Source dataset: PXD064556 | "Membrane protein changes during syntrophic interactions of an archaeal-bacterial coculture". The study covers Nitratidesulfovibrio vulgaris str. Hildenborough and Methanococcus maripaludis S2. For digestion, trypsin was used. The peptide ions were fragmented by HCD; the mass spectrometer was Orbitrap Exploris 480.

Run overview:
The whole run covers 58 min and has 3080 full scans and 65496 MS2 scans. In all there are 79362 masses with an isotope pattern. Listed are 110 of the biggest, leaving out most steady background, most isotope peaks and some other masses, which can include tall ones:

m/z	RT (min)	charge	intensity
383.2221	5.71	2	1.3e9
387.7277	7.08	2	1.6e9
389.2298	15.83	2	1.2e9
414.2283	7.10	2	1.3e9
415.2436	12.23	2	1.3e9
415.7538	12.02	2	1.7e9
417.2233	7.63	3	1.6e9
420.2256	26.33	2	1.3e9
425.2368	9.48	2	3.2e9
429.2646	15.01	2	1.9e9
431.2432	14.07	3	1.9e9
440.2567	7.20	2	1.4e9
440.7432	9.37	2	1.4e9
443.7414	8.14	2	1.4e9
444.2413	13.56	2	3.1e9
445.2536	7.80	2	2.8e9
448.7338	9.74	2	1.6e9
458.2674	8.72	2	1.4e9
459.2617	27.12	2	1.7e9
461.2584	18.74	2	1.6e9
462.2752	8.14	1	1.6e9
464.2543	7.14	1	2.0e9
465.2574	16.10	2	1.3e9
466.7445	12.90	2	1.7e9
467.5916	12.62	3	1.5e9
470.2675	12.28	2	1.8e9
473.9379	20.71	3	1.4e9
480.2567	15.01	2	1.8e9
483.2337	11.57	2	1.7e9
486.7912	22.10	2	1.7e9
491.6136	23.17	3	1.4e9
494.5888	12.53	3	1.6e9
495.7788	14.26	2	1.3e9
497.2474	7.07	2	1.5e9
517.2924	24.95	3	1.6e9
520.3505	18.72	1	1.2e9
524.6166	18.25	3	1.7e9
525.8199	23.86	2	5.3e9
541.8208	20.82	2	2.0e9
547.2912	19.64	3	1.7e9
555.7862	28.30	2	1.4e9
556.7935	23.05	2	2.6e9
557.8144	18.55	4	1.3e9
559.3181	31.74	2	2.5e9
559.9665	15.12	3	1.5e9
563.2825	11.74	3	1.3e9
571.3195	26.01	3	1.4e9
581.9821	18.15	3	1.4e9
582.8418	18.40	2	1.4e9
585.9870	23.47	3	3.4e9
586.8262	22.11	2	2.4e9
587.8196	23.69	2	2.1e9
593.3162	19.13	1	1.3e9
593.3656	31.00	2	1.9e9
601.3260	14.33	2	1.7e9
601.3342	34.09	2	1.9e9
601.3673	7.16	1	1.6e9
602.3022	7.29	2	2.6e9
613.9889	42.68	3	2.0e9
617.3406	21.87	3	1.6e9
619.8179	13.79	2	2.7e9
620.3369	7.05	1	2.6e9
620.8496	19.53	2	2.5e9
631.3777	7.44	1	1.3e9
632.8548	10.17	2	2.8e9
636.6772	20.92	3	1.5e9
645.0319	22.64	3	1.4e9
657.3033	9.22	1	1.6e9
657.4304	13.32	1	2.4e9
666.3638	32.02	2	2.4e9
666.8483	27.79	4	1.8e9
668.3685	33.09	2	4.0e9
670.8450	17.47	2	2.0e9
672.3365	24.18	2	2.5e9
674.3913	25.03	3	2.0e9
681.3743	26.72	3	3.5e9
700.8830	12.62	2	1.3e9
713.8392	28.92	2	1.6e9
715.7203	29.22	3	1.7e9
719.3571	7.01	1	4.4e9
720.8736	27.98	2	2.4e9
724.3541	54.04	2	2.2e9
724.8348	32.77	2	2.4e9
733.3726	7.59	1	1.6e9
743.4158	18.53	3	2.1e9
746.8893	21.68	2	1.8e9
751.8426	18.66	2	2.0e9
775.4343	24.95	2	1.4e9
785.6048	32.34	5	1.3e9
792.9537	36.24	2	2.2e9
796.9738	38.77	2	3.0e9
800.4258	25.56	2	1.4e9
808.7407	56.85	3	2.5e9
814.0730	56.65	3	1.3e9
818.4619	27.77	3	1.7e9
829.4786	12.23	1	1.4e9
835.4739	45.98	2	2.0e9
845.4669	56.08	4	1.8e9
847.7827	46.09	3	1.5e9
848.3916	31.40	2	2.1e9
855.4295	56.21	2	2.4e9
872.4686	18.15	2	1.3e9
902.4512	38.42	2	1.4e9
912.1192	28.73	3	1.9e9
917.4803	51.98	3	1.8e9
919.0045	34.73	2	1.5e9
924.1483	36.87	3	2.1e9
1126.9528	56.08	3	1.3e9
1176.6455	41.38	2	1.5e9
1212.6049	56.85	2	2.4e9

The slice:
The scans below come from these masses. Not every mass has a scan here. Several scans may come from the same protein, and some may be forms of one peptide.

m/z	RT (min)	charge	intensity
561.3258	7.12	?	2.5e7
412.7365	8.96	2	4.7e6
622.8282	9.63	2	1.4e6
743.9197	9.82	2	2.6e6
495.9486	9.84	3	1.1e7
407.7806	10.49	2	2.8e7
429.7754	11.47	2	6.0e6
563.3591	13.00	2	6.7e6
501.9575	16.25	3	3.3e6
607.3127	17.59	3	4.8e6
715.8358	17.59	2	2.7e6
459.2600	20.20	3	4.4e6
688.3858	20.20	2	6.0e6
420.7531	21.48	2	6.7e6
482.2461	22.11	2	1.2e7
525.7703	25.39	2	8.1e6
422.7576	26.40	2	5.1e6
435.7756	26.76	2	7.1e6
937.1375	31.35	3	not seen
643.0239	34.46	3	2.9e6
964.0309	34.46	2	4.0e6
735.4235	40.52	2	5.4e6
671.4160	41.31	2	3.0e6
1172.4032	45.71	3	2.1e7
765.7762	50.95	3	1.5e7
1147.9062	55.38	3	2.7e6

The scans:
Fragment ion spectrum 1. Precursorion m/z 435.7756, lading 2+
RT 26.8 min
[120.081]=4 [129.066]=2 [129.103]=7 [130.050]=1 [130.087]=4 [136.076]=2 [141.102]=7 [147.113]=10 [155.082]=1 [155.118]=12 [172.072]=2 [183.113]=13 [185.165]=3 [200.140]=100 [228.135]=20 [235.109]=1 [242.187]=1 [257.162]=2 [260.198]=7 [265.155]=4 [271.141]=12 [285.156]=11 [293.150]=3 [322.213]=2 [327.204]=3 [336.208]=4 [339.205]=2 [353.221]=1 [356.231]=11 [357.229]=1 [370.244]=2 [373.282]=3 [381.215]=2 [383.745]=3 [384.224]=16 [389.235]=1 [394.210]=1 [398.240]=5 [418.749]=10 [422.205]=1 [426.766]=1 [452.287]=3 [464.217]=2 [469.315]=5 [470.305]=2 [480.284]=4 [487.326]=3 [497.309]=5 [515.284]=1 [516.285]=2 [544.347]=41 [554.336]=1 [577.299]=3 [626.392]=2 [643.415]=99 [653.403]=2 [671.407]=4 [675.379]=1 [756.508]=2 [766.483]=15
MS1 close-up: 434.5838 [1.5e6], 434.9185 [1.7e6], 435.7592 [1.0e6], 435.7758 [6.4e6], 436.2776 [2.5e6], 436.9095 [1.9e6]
Matched peaks: 147.11: y1 | 260.20: y2 | 373.28: y3 | 487.33: y4 | 544.35: y5 | 643.42: y6 | 322.21: y6^2+ | 228.14: b2 | 327.20: b3 | 384.22: b4 | 129.10: y1-H2O | 130.09: y1-NH3 | 242.19: y2-H2O | 469.32: y4-H2O | 626.39: y6-NH3 | 370.24: y7-NH3^2+ | 200.14: a2 | 356.23: a4 | 426.77: precursor-H2O^2+ | 172.07: GN internal | 271.14: VGN internal | 285.16: GNL internal | 398.24: GNLI internal
Putative IDs:
1. NIVGNLIK (confidence 0.99)
Source protein: L-seryl-tRNA(Sec) kinase (pstK, Q6LX62)

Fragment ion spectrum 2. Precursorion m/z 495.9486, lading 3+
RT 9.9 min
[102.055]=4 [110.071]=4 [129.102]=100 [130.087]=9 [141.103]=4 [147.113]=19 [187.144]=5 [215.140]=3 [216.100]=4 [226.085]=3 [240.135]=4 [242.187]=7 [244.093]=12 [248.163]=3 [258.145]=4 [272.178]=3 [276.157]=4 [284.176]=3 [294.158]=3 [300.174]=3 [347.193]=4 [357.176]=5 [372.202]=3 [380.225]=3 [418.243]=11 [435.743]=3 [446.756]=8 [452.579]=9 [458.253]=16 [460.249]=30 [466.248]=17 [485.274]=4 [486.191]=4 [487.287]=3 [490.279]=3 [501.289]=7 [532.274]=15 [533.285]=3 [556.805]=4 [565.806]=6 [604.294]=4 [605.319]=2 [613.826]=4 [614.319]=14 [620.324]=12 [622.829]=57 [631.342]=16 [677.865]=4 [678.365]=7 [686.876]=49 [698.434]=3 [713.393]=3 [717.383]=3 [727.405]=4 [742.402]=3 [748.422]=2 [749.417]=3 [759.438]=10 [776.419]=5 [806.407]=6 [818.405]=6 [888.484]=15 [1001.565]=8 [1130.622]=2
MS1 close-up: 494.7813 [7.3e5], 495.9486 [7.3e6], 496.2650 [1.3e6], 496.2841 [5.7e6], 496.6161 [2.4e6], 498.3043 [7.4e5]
Matched peaks: 147.11: y1 | 276.16: y2 | 347.19: y3 | 532.27: y5 | 631.34: y6 | 759.44: y7 | 380.23: y7^2+ | 888.48: y8 | 1001.57: y9 | 501.29: y9^2+ | 565.81: y10^2+ | 622.83: y11^2+ | 686.88: y12^2+ | 458.25: y12^3+ | 242.19: b2 | 485.27: b4 | 727.41: b6 | 129.10: y1-H2O | 130.09: y1-NH3 | 258.15: y2-H2O | 614.32: y6-NH3 | 435.74: y8-H2O^2+ | 556.81: y10-H2O^2+ | 613.83: y11-H2O^2+ | 678.37: y12-NH3^2+ | 216.10: NE-CO internal | 226.09: NE-H2O internal | 244.09: NE internal | 357.18: NEI internal | 102.06: immonium E
Putative IDs:
1. IKNEIEKVNAAEK (confidence 0.65)
2. IKNELEKVNAAEK (confidence 0.30)
Source protein: HAD family hydrolase (H0S71_02840, A0A8T3W5L5)

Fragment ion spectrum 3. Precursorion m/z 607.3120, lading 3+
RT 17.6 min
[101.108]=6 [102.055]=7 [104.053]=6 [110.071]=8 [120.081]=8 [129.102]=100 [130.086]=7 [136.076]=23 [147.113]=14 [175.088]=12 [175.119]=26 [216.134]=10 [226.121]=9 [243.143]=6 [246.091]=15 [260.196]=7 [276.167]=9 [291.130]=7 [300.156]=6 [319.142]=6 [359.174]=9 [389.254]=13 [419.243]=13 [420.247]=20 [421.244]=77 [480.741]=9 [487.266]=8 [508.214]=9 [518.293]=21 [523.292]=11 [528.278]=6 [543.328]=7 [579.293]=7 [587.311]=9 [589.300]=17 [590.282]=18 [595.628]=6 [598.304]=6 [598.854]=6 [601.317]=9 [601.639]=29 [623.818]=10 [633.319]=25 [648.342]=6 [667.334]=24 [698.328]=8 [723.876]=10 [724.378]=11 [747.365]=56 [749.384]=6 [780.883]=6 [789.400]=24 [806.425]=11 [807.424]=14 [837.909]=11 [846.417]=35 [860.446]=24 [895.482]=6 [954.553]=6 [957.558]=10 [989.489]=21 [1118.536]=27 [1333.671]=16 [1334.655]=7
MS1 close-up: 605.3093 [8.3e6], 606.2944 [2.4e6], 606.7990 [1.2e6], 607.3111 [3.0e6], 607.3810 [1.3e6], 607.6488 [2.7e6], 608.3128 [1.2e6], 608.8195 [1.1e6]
Matched peaks: 175.12: y1 | 276.17: y2 | 389.25: y3 | 518.29: y4 | 633.32: y5 | 747.37: y6 | 860.45: y7 | 989.49: y8 | 1118.54: y9 | 623.82: y10^2+ | 1333.67: y11 | 667.33: y11^2+ | 723.88: y12^2+ | 789.40: y13^2+ | 846.42: y14^2+ | 243.14: b2 | 487.27: b4 | 480.74: b8^2+ | 780.88: y13-NH3^2+ | 837.91: y14-NH3^2+ | 226.12: b2-NH3 | 528.28: b9-H2O^2+ | 101.11: a1 | 601.32: precursor-H2O^3+ | 601.64: precursor-NH3^3+ | 216.13: SK internal | 246.09: NM internal | 359.17: NMI internal | 102.06: immonium E | 104.05: immonium M | 724.38: y12^2+ isotope
Putative IDs:
1. KNMISKEEINDEITR (confidence 0.99)
Source protein: Conserved hypothetical archaeal protein (MMP0321, Q6M0F0)

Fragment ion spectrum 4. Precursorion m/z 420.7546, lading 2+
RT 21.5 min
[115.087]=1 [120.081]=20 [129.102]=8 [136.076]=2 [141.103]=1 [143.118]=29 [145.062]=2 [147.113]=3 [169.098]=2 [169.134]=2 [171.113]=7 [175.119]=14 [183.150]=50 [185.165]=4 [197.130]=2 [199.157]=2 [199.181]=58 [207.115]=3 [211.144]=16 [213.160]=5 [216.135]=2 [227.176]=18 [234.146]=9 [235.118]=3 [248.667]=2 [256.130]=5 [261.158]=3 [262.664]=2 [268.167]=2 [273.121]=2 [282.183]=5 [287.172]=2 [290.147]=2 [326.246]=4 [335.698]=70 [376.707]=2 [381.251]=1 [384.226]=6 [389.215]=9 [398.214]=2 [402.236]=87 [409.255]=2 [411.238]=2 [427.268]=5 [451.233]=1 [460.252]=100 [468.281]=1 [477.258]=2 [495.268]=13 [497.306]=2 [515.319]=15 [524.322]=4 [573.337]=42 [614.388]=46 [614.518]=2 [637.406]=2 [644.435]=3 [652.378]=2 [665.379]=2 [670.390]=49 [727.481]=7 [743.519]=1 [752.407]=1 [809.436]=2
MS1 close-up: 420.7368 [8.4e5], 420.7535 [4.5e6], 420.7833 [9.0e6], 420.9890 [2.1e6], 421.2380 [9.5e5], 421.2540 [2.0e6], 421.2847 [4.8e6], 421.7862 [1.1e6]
Matched peaks: 175.12: y1 | 290.15: y2 | 389.22: y3 | 460.25: y4 | 573.34: y5 | 287.17: y5^2+ | 670.39: y6 | 335.70: y6^2+ | 171.11: b2 | 268.17: b3 | 381.25: b4 | 273.12: y2-NH3 | 652.38: y6-H2O | 143.12: a2 | 183.15: LP-CO internal | 211.14: LP internal | 282.18: PIA internal
Putative IDs:
1. GLPIAVDR (confidence 0.99)
Source protein: HAD family hydrolase (H0S71_02840, A0A8T3W5L5)
Further peaks fit a co-eluting peptide: GQKIPIFSGSGLPHNK [z=4] - 147.11: y1 | 261.16: y2 | 398.21: y3 | 427.27: b4 | 495.27: y4 | 524.32: b5 | 637.41: b6 | 665.38: y6 | 752.41: y7

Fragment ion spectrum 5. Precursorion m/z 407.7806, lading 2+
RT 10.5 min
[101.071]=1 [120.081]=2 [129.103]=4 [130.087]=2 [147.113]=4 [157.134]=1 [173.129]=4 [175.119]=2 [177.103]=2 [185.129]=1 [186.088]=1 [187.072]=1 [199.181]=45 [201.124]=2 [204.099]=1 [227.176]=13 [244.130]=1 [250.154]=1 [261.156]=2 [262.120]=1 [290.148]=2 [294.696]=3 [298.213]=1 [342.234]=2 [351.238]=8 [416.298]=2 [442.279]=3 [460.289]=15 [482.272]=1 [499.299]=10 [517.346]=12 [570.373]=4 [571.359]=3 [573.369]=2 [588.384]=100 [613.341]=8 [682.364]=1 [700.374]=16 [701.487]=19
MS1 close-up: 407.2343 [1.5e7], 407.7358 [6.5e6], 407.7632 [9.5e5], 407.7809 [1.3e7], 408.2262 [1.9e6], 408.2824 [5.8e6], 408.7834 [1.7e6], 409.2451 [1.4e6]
Matched peaks: 147.11: y1 | 416.30: y3 | 517.35: y4 | 588.38: y5 | 294.70: y5^2+ | 351.24: y6^2+ | 227.18: b2 | 298.21: b3 | 129.10: y1-H2O | 130.09: y1-NH3 | 570.37: y5-H2O | 571.36: y5-NH3 | 342.23: y6-H2O^2+ | 199.18: a2 | 157.13: IA-CO internal | 185.13: IA internal | 442.28: ATLR internal
Putative IDs:
1. IIATLRK (confidence 0.40)
2. LIATLRK (confidence 0.40)
3. anything else (confidence 0.20)
Source protein: HAD family hydrolase (H0S71_02840, A0A8T3W5L5), if the peptide is right

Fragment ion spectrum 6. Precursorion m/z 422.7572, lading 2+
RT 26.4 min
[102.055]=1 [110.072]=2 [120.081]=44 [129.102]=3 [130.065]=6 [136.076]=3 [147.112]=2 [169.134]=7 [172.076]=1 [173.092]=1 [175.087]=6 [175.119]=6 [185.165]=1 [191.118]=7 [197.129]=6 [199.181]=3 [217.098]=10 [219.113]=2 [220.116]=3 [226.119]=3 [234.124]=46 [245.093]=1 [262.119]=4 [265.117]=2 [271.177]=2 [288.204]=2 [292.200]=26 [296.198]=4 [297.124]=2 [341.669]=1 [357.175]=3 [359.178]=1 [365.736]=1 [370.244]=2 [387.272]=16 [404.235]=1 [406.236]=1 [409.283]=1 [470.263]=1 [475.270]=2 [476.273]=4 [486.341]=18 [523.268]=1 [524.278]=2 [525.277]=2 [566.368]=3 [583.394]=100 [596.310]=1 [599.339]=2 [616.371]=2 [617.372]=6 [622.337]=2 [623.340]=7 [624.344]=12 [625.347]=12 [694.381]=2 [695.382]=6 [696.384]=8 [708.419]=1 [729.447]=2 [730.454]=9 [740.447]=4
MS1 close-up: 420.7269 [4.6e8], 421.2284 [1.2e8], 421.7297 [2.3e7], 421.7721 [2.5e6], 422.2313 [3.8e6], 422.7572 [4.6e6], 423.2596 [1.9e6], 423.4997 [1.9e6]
Matched peaks: 147.11: y1 | 617.37: y5 | 730.45: y6 | 365.74: y6^2+ | 357.18: b3 | 129.10: y1-H2O | 102.06: immonium E
Putative IDs:
1. NIERGKK (confidence 0.60)
2. anything else (confidence 0.40)
Source protein: a variant or close relative of L-seryl-tRNA(Sec) kinase (pstK, Q6LX62), if the peptide is right

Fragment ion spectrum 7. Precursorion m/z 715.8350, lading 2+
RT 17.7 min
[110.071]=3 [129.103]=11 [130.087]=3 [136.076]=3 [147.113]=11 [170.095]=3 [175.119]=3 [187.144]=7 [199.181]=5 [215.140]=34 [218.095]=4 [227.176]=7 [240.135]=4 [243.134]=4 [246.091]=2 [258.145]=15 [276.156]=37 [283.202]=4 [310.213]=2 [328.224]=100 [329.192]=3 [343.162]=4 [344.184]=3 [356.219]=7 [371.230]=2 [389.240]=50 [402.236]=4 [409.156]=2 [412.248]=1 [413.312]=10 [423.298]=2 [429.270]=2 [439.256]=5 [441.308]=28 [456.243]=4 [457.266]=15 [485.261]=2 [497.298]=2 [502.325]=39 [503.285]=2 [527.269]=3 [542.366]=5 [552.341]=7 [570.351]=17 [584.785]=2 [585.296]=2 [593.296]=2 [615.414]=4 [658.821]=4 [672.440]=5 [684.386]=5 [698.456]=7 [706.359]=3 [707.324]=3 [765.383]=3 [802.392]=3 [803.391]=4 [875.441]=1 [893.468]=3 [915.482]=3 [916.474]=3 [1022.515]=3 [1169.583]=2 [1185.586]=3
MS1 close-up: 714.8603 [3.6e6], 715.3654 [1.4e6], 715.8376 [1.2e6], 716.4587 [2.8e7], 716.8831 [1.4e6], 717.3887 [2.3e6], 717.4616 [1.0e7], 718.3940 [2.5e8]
Matched peaks: 147.11: y1 | 402.24: y4 | 503.29: y5 | 765.38: y7 | 893.47: y8 | 1022.52: y9 | 1185.59: y10 | 593.30: y10^2+ | 658.82: y11^2+ | 246.09: b2 | 409.16: b3 | 129.10: y1-H2O | 130.09: y1-NH3 | 584.79: y10-NH3^2+ | 218.10: a2 | 707.32: precursor-NH3^2+ | 136.08: immonium Y
Putative IDs:
1. NMYEKFDTPGTK (confidence 0.90)
Source protein: L-seryl-tRNA(Sec) kinase (pstK, Q6LX62)

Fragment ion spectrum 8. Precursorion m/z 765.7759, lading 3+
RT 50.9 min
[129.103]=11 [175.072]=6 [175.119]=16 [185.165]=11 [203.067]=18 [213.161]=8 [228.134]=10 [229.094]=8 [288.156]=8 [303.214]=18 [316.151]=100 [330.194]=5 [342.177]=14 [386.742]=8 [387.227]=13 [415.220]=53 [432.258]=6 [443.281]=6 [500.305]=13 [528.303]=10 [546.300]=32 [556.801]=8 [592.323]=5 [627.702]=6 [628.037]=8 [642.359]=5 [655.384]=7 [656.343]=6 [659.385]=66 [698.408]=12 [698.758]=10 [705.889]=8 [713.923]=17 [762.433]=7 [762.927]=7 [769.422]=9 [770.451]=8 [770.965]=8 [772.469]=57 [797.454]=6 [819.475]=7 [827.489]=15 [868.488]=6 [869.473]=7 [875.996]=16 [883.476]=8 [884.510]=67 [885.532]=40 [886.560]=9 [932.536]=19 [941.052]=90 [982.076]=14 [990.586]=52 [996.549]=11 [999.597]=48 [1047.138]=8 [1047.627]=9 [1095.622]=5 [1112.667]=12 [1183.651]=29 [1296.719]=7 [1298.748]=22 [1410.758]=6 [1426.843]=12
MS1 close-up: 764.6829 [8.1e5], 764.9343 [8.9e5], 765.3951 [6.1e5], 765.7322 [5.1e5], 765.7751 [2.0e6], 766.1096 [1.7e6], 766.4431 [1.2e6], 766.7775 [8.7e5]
Matched peaks: 175.12: y1 | 303.21: y2 | 432.26: y3 | 546.30: y4 | 659.39: y5 | 330.19: y5^2+ | 772.47: y6 | 386.74: y6^2+ | 443.28: y7^2+ | 999.60: y8 | 500.31: y8^2+ | 1298.75: y11 | 1426.84: y12 | 713.92: y12^2+ | 827.49: y14^2+ | 884.51: y15^2+ | 941.05: y16^2+ | 990.59: y17^2+ | 1047.14: y18^2+ | 203.07: b2 | 316.15: b3 | 415.22: b4 | 528.30: b5 | 869.47: b8 | 556.80: b10^2+ | 592.32: b11^2+ | 1296.72: b12 | 1410.76: b13 | 705.89: b13^2+ | 762.43: b14^2+ | 932.54: b17^2+ | 642.36: y5-NH3 | 876.00: y15-NH3^2+ | 982.08: y17-NH3^2+ | 175.07: a2 | 288.16: a3 | 387.23: a4 | 185.17: IV-CO internal | 213.16: IV internal | 228.13: IN internal | 229.09: NN internal | 342.18: INN internal
Putative IDs:
1. SDIVINNIKDAINLLLNEKR (confidence 0.99)
Source protein: HAD family hydrolase (H0S71_02840, A0A8T3W5L5)

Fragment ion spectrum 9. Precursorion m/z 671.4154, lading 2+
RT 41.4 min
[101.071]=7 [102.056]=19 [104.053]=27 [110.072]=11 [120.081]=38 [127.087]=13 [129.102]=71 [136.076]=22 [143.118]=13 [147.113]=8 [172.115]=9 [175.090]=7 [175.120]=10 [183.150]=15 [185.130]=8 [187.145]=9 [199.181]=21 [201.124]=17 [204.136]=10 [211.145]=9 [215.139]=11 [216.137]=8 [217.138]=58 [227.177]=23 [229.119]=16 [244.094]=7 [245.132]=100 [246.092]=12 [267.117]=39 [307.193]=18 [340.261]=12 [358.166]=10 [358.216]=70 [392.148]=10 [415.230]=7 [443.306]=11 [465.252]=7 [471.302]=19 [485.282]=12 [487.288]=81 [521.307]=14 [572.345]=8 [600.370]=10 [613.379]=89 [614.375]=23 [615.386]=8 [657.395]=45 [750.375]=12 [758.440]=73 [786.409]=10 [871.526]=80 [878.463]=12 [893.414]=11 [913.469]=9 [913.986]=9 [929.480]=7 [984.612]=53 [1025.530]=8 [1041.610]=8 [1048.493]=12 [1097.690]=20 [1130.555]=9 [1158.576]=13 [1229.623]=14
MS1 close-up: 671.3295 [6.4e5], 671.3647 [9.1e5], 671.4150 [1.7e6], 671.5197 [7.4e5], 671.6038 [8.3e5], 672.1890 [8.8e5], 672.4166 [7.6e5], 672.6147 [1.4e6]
Matched peaks: 147.11: y1 | 204.14: y2 | 487.29: y5 | 600.37: y6 | 657.40: y7 | 758.44: y8 | 871.53: y9 | 984.61: y10 | 1097.69: y11 | 245.13: b2 | 358.22: b3 | 471.30: b4 | 129.10: y1-H2O | 217.14: a2 | 443.31: a4 | 183.15: LP-CO internal | 187.15: LT-CO internal | 199.18: LI-CO internal | 211.15: LP internal | 215.14: LT internal | 227.18: LI internal | 340.26: LII internal | 104.05: immonium M
Putative IDs:
1. MLIILTGLPSVGK (confidence 0.99)
Source protein: L-seryl-tRNA(Sec) kinase (pstK, Q6LX62)

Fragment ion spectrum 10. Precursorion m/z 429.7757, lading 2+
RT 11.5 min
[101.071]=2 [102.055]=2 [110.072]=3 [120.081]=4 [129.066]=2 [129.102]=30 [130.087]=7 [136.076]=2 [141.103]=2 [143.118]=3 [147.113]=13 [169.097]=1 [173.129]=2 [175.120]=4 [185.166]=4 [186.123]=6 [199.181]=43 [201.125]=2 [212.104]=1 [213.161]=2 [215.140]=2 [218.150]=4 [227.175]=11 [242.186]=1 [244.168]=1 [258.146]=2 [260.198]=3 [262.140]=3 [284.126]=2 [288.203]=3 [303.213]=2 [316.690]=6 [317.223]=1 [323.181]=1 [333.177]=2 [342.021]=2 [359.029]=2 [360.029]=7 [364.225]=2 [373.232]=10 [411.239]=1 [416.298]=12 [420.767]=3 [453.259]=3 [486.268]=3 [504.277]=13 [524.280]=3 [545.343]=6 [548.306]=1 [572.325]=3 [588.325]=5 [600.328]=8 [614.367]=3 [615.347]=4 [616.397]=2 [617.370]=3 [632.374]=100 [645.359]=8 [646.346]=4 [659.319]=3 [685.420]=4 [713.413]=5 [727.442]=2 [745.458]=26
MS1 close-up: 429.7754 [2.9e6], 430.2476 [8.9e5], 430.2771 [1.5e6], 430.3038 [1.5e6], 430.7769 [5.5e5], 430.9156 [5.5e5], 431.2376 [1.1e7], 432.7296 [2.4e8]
Matched peaks: 147.11: y1 | 303.21: y2 | 416.30: y3 | 545.34: y4 | 632.37: y5 | 316.69: y5^2+ | 745.46: y6 | 373.23: y6^2+ | 227.18: b2 | 129.10: y1-H2O | 130.09: y1-NH3 | 614.37: y5-H2O | 615.35: y5-NH3 | 727.44: y6-H2O | 364.23: y6-H2O^2+ | 199.18: a2 | 420.77: precursor-H2O^2+ | 173.13: LS-CO internal | 201.13: LS internal | 486.27: SEIR internal | 102.06: immonium E
Putative IDs:
1. LLSEIRK (confidence 0.50)
2. LLSELRK (confidence 0.20)
3. LISELRK (confidence 0.20)
Source protein: L-seryl-tRNA(Sec) kinase (pstK, Q6LX62)

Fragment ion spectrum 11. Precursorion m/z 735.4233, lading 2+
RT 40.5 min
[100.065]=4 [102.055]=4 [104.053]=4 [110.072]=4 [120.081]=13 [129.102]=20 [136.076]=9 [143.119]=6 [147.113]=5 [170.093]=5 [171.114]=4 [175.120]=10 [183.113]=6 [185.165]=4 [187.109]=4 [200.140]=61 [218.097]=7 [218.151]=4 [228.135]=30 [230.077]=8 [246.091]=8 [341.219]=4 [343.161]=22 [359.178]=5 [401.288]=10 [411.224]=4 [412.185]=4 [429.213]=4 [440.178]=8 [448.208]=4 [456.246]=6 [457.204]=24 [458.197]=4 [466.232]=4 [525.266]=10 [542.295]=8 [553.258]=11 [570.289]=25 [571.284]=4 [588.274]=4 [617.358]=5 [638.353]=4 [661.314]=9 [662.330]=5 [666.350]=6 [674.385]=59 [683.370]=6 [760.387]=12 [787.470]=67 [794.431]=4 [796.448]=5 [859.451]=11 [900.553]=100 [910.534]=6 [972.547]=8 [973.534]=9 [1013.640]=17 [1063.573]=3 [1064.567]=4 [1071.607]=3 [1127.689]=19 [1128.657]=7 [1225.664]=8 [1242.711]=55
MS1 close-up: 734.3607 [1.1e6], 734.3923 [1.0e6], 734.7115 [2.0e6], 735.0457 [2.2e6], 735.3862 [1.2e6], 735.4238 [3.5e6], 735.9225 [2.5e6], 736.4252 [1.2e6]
Matched peaks: 175.12: y1 | 401.29: y3 | 617.36: y5 | 674.39: y6 | 787.47: y7 | 900.55: y8 | 1013.64: y9 | 1127.69: y10 | 1242.71: y11 | 228.14: b2 | 343.16: b3 | 457.20: b4 | 570.29: b5 | 683.37: b6 | 796.45: b7 | 440.18: b4-NH3 | 553.26: b5-NH3 | 666.35: b6-NH3 | 200.14: a2 | 429.21: a4 | 542.30: a5 | 143.12: LG-CO internal | 171.11: LG internal | 230.08: DN internal | 341.22: NII internal | 456.25: IDNI internal
Putative IDs:
1. NIDNIILGTDLIR (confidence 0.99)
Source protein: L-seryl-tRNA(Sec) kinase (pstK, Q6LX62)
Further peaks fit a co-eluting peptide: NMITGASQADAAVLVVNVDDAK [z=3] - 147.11: y1 | 218.15: y2 | 246.09: b2 | 359.18: b3 | 448.21: y4 | 661.31: y6 | 760.39: y7 | 859.45: y8 | 1071.61: y10

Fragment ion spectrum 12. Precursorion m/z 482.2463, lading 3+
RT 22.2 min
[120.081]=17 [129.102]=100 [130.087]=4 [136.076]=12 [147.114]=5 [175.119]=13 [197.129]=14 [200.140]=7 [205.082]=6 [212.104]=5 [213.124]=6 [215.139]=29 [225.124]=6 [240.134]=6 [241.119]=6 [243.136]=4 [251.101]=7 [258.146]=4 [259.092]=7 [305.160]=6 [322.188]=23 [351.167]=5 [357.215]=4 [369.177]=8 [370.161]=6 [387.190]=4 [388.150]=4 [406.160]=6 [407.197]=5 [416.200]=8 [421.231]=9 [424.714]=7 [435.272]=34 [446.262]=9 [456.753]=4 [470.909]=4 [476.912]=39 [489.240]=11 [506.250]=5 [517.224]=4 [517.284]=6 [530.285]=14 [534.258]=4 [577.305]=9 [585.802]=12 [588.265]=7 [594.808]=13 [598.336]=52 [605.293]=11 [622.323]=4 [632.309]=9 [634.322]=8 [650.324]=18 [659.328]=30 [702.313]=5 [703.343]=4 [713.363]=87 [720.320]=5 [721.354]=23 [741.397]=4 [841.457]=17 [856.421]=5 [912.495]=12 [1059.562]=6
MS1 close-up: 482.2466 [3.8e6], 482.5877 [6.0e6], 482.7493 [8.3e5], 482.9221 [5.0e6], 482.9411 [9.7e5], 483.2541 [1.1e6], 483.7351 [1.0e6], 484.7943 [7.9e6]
Matched peaks: -
Putative IDs: unidentified

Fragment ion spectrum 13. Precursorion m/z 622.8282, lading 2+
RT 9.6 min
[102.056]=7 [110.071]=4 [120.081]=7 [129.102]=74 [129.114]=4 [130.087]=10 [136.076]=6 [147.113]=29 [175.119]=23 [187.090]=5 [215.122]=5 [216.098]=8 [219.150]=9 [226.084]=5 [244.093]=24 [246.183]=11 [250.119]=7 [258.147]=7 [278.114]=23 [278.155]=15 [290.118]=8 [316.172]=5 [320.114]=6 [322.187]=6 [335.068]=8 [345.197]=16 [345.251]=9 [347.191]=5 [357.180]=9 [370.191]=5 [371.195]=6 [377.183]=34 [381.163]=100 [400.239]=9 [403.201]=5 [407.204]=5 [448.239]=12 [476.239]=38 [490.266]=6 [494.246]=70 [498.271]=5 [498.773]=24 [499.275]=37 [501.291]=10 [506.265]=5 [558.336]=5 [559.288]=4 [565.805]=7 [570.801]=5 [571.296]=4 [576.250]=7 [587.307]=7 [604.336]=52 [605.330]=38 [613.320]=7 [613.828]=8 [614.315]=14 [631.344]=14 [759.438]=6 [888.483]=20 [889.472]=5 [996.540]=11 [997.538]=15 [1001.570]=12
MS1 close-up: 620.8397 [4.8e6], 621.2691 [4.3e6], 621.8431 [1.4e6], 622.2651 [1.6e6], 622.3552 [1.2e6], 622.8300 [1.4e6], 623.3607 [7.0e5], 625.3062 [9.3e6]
Matched peaks: 147.11: y1 | 347.19: y3 | 631.34: y6 | 316.17: y6^2+ | 759.44: y7 | 888.48: y8 | 1001.57: y9 | 501.29: y9^2+ | 565.81: y10^2+ | 244.09: b2 | 357.18: b3 | 614.32: b5 | 129.10: y1-H2O | 130.09: y1-NH3 | 258.15: y2-H2O | 613.32: y6-H2O | 226.08: b2-H2O | 216.10: a2 | 613.83: precursor-H2O^2+ | 102.06: immonium E
Putative IDs:
1. NEIEKVNAAEK (confidence 0.65)
2. NELEKVNAAEK (confidence 0.30)
Source protein: HAD family hydrolase (H0S71_02840, A0A8T3W5L5)

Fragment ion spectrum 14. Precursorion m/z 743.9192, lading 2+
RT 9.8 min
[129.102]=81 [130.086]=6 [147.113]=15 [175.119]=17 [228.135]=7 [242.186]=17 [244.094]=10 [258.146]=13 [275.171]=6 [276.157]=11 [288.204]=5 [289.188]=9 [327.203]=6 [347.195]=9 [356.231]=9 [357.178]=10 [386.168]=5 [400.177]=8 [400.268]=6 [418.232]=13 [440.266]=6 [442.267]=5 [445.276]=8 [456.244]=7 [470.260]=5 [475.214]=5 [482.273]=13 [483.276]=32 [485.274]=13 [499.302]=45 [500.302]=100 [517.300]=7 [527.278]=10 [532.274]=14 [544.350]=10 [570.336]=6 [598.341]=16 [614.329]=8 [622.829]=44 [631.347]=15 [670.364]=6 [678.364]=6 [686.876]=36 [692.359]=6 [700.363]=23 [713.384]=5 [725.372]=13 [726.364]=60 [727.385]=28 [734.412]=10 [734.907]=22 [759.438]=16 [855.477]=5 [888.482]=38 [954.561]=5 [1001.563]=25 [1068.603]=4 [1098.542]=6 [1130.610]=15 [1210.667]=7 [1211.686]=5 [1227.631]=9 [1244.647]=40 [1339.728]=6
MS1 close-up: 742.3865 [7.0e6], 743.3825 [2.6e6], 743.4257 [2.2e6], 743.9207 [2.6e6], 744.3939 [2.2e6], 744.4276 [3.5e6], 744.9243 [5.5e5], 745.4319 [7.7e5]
Matched peaks: 147.11: y1 | 276.16: y2 | 347.20: y3 | 418.23: y4 | 532.27: y5 | 631.35: y6 | 759.44: y7 | 888.48: y8 | 1001.56: y9 | 1130.61: y10 | 1244.65: y11 | 622.83: y11^2+ | 686.88: y12^2+ | 242.19: b2 | 356.23: b3 | 485.27: b4 | 954.56: b8 | 1068.60: b9 | 570.34: b10^2+ | 1210.67: b11 | 1339.73: b12 | 670.36: b12^2+ | 129.10: y1-H2O | 130.09: y1-NH3 | 258.15: y2-H2O | 1227.63: y11-NH3 | 678.36: y12-NH3^2+ | 734.41: precursor-H2O^2+ | 734.91: precursor-NH3^2+ | 244.09: NE internal | 357.18: NEI internal | 386.17: NAAE internal
Putative IDs:
1. IKNEIEKVNAAEK selected as M+1 (confidence 0.50)
2. IKNELEKVNAAEK selected as M+1 (confidence 0.50)
Source protein: HAD family hydrolase (H0S71_02840, A0A8T3W5L5)

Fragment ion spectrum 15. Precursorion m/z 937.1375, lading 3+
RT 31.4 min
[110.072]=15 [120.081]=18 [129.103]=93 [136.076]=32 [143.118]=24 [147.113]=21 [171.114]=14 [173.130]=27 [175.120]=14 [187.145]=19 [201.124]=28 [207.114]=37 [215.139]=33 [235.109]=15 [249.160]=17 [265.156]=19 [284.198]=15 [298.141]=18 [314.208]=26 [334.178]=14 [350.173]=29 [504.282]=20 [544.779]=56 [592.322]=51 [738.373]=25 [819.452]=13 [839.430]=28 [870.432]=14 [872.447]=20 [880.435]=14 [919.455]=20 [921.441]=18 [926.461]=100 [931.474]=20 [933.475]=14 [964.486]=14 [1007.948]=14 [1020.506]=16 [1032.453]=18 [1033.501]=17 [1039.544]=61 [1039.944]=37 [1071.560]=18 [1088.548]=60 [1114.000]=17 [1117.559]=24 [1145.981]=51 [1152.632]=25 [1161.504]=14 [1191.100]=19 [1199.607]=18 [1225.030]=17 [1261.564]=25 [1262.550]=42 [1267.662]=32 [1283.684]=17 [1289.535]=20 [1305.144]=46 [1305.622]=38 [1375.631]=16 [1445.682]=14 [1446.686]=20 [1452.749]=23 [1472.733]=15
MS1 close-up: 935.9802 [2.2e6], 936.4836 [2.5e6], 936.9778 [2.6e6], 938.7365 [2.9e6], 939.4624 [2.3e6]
Matched peaks: -
Putative IDs: unassigned

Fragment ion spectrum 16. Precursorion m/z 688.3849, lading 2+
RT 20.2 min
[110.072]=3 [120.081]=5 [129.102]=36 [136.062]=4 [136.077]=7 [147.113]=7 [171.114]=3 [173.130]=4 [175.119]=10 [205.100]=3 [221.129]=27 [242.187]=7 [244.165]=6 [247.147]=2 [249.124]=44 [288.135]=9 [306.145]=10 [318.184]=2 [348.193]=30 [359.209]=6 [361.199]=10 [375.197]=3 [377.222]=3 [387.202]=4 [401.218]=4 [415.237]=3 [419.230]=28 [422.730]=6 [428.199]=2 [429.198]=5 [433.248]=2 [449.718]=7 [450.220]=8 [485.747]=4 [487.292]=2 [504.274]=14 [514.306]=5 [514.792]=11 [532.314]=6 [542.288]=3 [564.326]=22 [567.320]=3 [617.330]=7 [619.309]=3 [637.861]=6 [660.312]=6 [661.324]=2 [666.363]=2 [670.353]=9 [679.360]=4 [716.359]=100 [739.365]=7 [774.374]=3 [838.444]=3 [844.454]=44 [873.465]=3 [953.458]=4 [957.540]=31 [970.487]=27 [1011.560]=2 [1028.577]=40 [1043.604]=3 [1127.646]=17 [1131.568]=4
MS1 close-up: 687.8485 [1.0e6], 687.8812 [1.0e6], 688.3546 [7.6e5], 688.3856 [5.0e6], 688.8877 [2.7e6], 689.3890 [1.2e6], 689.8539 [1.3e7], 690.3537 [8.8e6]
Matched peaks: 175.12: y1 | 504.27: y4 | 619.31: y5 | 716.36: y6 | 844.45: y7 | 422.73: y7^2+ | 957.54: y8 | 1028.58: y9 | 514.79: y9^2+ | 1127.65: y10 | 564.33: y10^2+ | 637.86: y11^2+ | 249.12: b2 | 348.19: b3 | 419.23: b4 | 532.31: b5 | 401.22: b4-H2O | 514.31: b5-H2O | 221.13: a2 | 171.11: VA internal | 242.19: LK internal | 247.15: FV internal | 318.18: FVA internal | 120.08: immonium F
Putative IDs:
1. TFVALKPDTVER (confidence 0.99)
Source protein: Nucleoside diphosphate kinase (ndk, Q6M0I7)

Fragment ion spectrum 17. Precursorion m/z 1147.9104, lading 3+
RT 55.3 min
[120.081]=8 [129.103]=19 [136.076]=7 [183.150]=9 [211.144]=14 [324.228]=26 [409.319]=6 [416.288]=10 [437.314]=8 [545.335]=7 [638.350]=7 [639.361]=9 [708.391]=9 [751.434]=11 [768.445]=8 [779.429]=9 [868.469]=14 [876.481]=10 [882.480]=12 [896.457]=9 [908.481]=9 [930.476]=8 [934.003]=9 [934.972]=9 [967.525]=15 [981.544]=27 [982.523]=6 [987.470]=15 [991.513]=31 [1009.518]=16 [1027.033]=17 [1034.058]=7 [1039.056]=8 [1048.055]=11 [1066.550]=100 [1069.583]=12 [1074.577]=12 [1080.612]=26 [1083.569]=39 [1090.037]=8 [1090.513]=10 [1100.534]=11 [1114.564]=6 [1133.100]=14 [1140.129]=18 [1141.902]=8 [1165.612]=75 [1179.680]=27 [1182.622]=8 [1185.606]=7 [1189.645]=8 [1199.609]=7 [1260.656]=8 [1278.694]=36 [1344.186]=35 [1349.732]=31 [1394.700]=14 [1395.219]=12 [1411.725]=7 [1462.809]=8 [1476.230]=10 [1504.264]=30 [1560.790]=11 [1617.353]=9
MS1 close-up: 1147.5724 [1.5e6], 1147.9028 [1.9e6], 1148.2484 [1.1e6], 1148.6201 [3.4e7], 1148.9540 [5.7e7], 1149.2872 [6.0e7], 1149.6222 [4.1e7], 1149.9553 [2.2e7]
Matched peaks: 639.36: y5 | 1344.19: y24^2+ | 1394.70: y25^2+ | 1476.23: y26^2+ | 120.08: immonium F | 136.08: immonium Y
Putative IDs:
1. GDFGLYTPANIIHASDSLESAEREIDLFFGR selected as M+1 (confidence 0.60)
2. anything else (confidence 0.40)
Source protein: Nucleoside diphosphate kinase (ndk, Q6M0I7), if the peptide is right

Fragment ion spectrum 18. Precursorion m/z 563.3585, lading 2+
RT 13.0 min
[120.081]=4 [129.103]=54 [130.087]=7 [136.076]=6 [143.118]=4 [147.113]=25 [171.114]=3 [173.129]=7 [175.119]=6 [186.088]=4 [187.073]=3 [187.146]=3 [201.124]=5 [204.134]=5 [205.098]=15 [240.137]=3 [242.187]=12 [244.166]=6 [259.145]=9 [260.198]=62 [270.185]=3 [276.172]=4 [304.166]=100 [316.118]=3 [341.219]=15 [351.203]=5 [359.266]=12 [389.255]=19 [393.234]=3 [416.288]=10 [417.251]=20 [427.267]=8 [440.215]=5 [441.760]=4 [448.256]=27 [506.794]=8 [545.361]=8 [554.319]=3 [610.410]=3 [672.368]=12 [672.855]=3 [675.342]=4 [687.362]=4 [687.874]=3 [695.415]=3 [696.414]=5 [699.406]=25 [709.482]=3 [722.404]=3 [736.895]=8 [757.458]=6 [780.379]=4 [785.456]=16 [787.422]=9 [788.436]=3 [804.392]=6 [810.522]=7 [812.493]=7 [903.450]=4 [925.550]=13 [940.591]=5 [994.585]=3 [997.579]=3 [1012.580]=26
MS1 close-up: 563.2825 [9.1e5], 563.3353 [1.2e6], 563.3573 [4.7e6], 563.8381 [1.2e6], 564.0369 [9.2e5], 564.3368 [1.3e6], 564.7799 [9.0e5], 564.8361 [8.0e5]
Matched peaks: 147.11: y1 | 260.20: y2 | 359.27: y3 | 699.41: y6 | 812.49: y7 | 940.59: y8 | 129.10: y1-H2O | 130.09: y1-NH3 | 242.19: y2-H2O | 440.22: PNEV internal
Putative IDs:
1. GKKIPNEVIK (confidence 0.80)
2. anything else (confidence 0.20)
Source protein: a variant or close relative of L-seryl-tRNA(Sec) kinase (pstK, Q6LX62), if the peptide is right
Further peaks fit a co-eluting peptide: ISDTVRIPPK [z=2] - 201.12: b2 | 244.17: y2 | 341.22: y3 | 610.41: y5 | 672.37: b6 | 785.46: b7 | 810.52: y7 | 925.55: y8 | 1012.58: y9

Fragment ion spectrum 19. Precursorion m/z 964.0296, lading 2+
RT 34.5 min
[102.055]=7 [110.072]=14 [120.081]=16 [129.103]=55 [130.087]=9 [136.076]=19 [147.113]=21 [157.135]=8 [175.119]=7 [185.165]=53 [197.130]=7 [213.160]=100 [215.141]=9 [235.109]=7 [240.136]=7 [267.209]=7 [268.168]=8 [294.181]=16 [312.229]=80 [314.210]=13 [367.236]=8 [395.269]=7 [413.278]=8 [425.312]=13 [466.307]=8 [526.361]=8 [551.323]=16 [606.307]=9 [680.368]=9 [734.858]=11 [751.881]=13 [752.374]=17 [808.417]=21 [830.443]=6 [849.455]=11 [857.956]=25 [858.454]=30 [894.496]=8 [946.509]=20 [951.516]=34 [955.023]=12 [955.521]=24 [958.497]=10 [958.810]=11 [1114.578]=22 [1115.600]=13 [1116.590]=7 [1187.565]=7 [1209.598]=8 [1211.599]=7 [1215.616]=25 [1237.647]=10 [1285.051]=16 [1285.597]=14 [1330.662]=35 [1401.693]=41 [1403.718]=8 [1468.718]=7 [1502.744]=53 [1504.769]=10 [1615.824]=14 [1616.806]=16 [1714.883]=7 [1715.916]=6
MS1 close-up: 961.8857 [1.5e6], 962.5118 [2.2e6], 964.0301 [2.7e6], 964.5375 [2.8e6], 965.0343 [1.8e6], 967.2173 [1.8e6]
Matched peaks: 147.11: y1 | 294.18: y2 | 551.32: y4 | 680.37: y5 | 894.50: y7 | 951.52: y8 | 1114.58: y9 | 1215.62: y10 | 1330.66: y11 | 1401.69: y12 | 1502.74: y13 | 751.88: y13^2+ | 1615.82: y14 | 808.42: y14^2+ | 1714.88: y15 | 857.96: y15^2+ | 213.16: b2 | 312.23: b3 | 425.31: b4 | 526.36: b5 | 129.10: y1-H2O | 130.09: y1-NH3 | 1116.59: b11-H2O | 185.17: a2 | 955.02: precursor-H2O^2+ | 955.52: precursor-NH3^2+ | 197.13: LT-H2O internal | 215.14: LT internal | 314.21: VLT internal | 413.28: VVLT internal | 102.06: immonium E | 120.08: immonium F | 136.08: immonium Y | 858.45: y15^2+ isotope
Putative IDs:
1. LVVLTADTYGTLEKEFK (confidence 0.99)
Source protein: HAD family hydrolase (H0S71_02840, A0A8T3W5L5)

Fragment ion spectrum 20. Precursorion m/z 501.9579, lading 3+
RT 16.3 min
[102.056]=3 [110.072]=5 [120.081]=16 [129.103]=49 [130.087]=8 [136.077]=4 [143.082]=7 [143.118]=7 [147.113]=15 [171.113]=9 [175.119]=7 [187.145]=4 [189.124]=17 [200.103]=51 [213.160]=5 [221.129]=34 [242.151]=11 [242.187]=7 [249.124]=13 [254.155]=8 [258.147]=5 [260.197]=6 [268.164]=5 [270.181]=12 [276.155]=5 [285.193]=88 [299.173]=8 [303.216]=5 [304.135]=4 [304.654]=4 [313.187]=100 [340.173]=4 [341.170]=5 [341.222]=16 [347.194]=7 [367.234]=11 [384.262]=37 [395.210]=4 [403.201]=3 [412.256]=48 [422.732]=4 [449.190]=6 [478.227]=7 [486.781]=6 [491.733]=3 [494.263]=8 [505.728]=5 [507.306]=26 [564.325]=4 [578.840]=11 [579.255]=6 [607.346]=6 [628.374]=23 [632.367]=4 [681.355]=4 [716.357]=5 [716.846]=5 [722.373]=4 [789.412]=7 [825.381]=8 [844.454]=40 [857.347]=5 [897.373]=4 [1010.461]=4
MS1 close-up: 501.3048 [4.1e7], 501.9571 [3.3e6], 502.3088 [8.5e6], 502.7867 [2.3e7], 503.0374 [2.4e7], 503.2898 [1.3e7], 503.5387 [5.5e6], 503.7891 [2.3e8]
Against scan 16, this peptide measures about 128.10 Da heavier. Shared peaks include scan 16's b2. Shifted by that mass, divided by the ion's charge: scan 16's y1 to 303.22 (y2 here), y4 to 632.37 (y5 here), y6 to 844.45 (y7 here), y7^2+ to 486.78 (y8^2+ here), y9^2+ to 578.84 (y10^2+ here).
Matched peaks: 147.11: y1 | 303.22: y2 | 632.37: y5 | 844.45: y7 | 422.73: y7^2+ | 486.78: y8^2+ | 578.84: y10^2+ | 628.37: y11^2+ | 249.12: b2 | 129.10: y1-H2O | 130.09: y1-NH3 | 221.13: a2 | 102.06: immonium E | 120.08: immonium F
Putative IDs:
1. TFVALKPDTVERK (confidence 0.99)
Source protein: Nucleoside diphosphate kinase (ndk, Q6M0I7)

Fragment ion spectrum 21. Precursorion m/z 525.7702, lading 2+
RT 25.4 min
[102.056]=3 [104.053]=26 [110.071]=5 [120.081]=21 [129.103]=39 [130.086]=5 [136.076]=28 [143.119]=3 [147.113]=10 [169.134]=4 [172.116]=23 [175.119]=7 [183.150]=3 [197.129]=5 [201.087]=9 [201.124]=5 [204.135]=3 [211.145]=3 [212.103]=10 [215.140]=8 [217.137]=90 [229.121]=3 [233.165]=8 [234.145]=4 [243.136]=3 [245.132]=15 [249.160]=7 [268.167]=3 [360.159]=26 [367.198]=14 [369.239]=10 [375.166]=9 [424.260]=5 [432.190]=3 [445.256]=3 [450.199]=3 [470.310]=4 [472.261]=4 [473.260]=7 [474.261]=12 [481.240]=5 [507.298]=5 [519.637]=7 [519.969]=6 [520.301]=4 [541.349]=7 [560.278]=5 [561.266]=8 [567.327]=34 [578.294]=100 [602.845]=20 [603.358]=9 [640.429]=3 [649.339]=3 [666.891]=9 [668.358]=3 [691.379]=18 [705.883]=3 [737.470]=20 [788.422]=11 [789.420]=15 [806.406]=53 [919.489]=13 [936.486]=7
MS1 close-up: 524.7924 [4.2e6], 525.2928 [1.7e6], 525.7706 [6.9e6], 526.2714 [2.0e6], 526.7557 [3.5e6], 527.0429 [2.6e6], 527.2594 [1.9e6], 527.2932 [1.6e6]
Matched peaks: 147.11: y1 | 204.14: y2 | 367.20: y3 | 481.24: y4 | 578.29: y5 | 691.38: y6 | 806.41: y7 | 919.49: y8 | 245.13: b2 | 360.16: b3 | 129.10: y1-H2O | 130.09: y1-NH3 | 561.27: y5-NH3 | 217.14: a2 | 183.15: IP-CO internal | 201.12: ID-CO internal | 211.15: IP internal | 212.10: PN internal | 229.12: ID internal | 375.17: PNY internal | 432.19: PNYG internal | 104.05: immonium M | 136.08: immonium Y
Putative IDs:
1. MIDIPNYGK (confidence 0.99)
Source protein: HAD family hydrolase (H0S71_02840, A0A8T3W5L5)

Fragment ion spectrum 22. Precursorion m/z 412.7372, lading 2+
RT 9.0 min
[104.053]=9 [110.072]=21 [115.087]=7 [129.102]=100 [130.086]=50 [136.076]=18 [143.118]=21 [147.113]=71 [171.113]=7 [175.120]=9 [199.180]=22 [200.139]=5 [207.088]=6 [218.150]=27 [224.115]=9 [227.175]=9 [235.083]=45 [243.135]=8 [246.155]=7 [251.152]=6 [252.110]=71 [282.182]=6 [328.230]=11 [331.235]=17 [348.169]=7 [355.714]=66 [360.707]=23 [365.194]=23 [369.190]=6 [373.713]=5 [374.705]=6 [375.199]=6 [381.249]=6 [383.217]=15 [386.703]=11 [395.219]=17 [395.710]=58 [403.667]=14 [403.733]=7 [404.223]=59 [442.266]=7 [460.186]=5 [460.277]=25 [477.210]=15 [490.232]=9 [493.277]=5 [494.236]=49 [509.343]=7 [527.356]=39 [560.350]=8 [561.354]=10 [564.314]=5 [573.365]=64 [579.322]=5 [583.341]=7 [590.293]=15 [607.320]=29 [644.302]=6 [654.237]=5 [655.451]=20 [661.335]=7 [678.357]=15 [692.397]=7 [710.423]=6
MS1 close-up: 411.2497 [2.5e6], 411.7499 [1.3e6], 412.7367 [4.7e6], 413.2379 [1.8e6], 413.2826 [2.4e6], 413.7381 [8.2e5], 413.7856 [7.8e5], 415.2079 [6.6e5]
Matched peaks: 147.11: y1 | 218.15: y2 | 331.24: y3 | 460.28: y4 | 573.37: y5 | 710.42: y6 | 355.71: y6^2+ | 252.11: b2 | 365.19: b3 | 494.24: b4 | 607.32: b5 | 678.36: b6 | 129.10: y1-H2O | 130.09: y1-NH3 | 200.14: y2-H2O | 442.27: y4-H2O | 235.08: b2-NH3 | 348.17: b3-NH3 | 477.21: b4-NH3 | 590.29: b5-NH3 | 661.34: b6-NH3 | 224.12: a2 | 579.32: a5 | 403.73: precursor-H2O^2+ | 404.22: precursor-NH3^2+ | 243.14: IE internal | 251.15: HI internal | 493.28: HIEL internal | 110.07: immonium H
Putative IDs:
1. NHIELAK (confidence 0.95)
Source protein: Conserved hypothetical archaeal protein (MMP0321, Q6M0F0)

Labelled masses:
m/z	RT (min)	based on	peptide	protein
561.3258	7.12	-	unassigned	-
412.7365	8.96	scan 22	NHIELAK	Conserved hypothetical archaeal protein (Q6M0F0)
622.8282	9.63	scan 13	NEIEKVNAAEK (I or L uncertain)	HAD family hydrolase (A0A8T3W5L5)
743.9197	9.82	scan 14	IKNEIEKVNAAEK selected as M+1 (I or L uncertain)	HAD family hydrolase (A0A8T3W5L5)
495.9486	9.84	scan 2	IKNEIEKVNAAEK (I or L uncertain)	HAD family hydrolase (A0A8T3W5L5)
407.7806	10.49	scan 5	IIATLRK (only a guess)	HAD family hydrolase (A0A8T3W5L5), if the peptide is right
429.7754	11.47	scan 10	LLSEIRK (I or L uncertain)	pstK
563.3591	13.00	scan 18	GKKIPNEVIK (uncertain)	a variant or close relative of pstK, if the peptide is right
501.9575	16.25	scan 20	TFVALKPDTVERK	ndk
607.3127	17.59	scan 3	KNMISKEEINDEITR	Conserved hypothetical archaeal protein (Q6M0F0)
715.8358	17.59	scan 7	NMYEKFDTPGTK	pstK
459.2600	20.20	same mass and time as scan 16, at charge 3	TFVALKPDTVER	ndk
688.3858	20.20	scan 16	TFVALKPDTVER	ndk
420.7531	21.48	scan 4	GLPIAVDR	HAD family hydrolase (A0A8T3W5L5)
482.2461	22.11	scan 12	unassigned	-
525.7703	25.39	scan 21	MIDIPNYGK	HAD family hydrolase (A0A8T3W5L5)
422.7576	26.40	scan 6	NIERGKK (uncertain)	a variant or close relative of pstK, if the peptide is right
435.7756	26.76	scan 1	NIVGNLIK	pstK
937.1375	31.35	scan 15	unassigned	-
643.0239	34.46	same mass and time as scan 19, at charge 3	LVVLTADTYGTLEKEFK	HAD family hydrolase (A0A8T3W5L5)
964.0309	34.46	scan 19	LVVLTADTYGTLEKEFK	HAD family hydrolase (A0A8T3W5L5)
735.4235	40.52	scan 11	NIDNIILGTDLIR	pstK
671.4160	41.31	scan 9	MLIILTGLPSVGK	pstK
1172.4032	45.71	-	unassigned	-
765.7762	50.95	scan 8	SDIVINNIKDAINLLLNEKR	HAD family hydrolase (A0A8T3W5L5)
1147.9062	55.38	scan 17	GDFGLYTPANIIHASDSLESAEREIDLFFGR selected as M+1 (uncertain)	ndk, if the peptide is right

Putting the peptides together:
- Scans 1, 7, 9, 10 and 11: 5 peptides of L-seryl-tRNA(Sec) kinase (pstK, Q6LX62). These scans cover residues 1-13, 28-40, 128-139, 199-206 and 217-223 of its 255 residues. Scans 6 and 18 may belong here too.
- Scans 2, 4, 8, 13, 14, 19 and 21: 6 peptides of HAD family hydrolase (H0S71_02840, A0A8T3W5L5). These scans cover residues 1-9, 46-83 and 123-142 of its 149 residues. Scan 5 may belong here too.
- Scans 3 and 22: 2 peptides of Conserved hypothetical archaeal protein (MMP0321, Q6M0F0). These scans cover residues 145-159 and 171-177 of its 181 residues.
- Scans 16 and 20: 2 peptides of Nucleoside diphosphate kinase (ndk, Q6M0I7). These scans cover residues 4-16 of its 133 residues. Scan 17 may belong here too.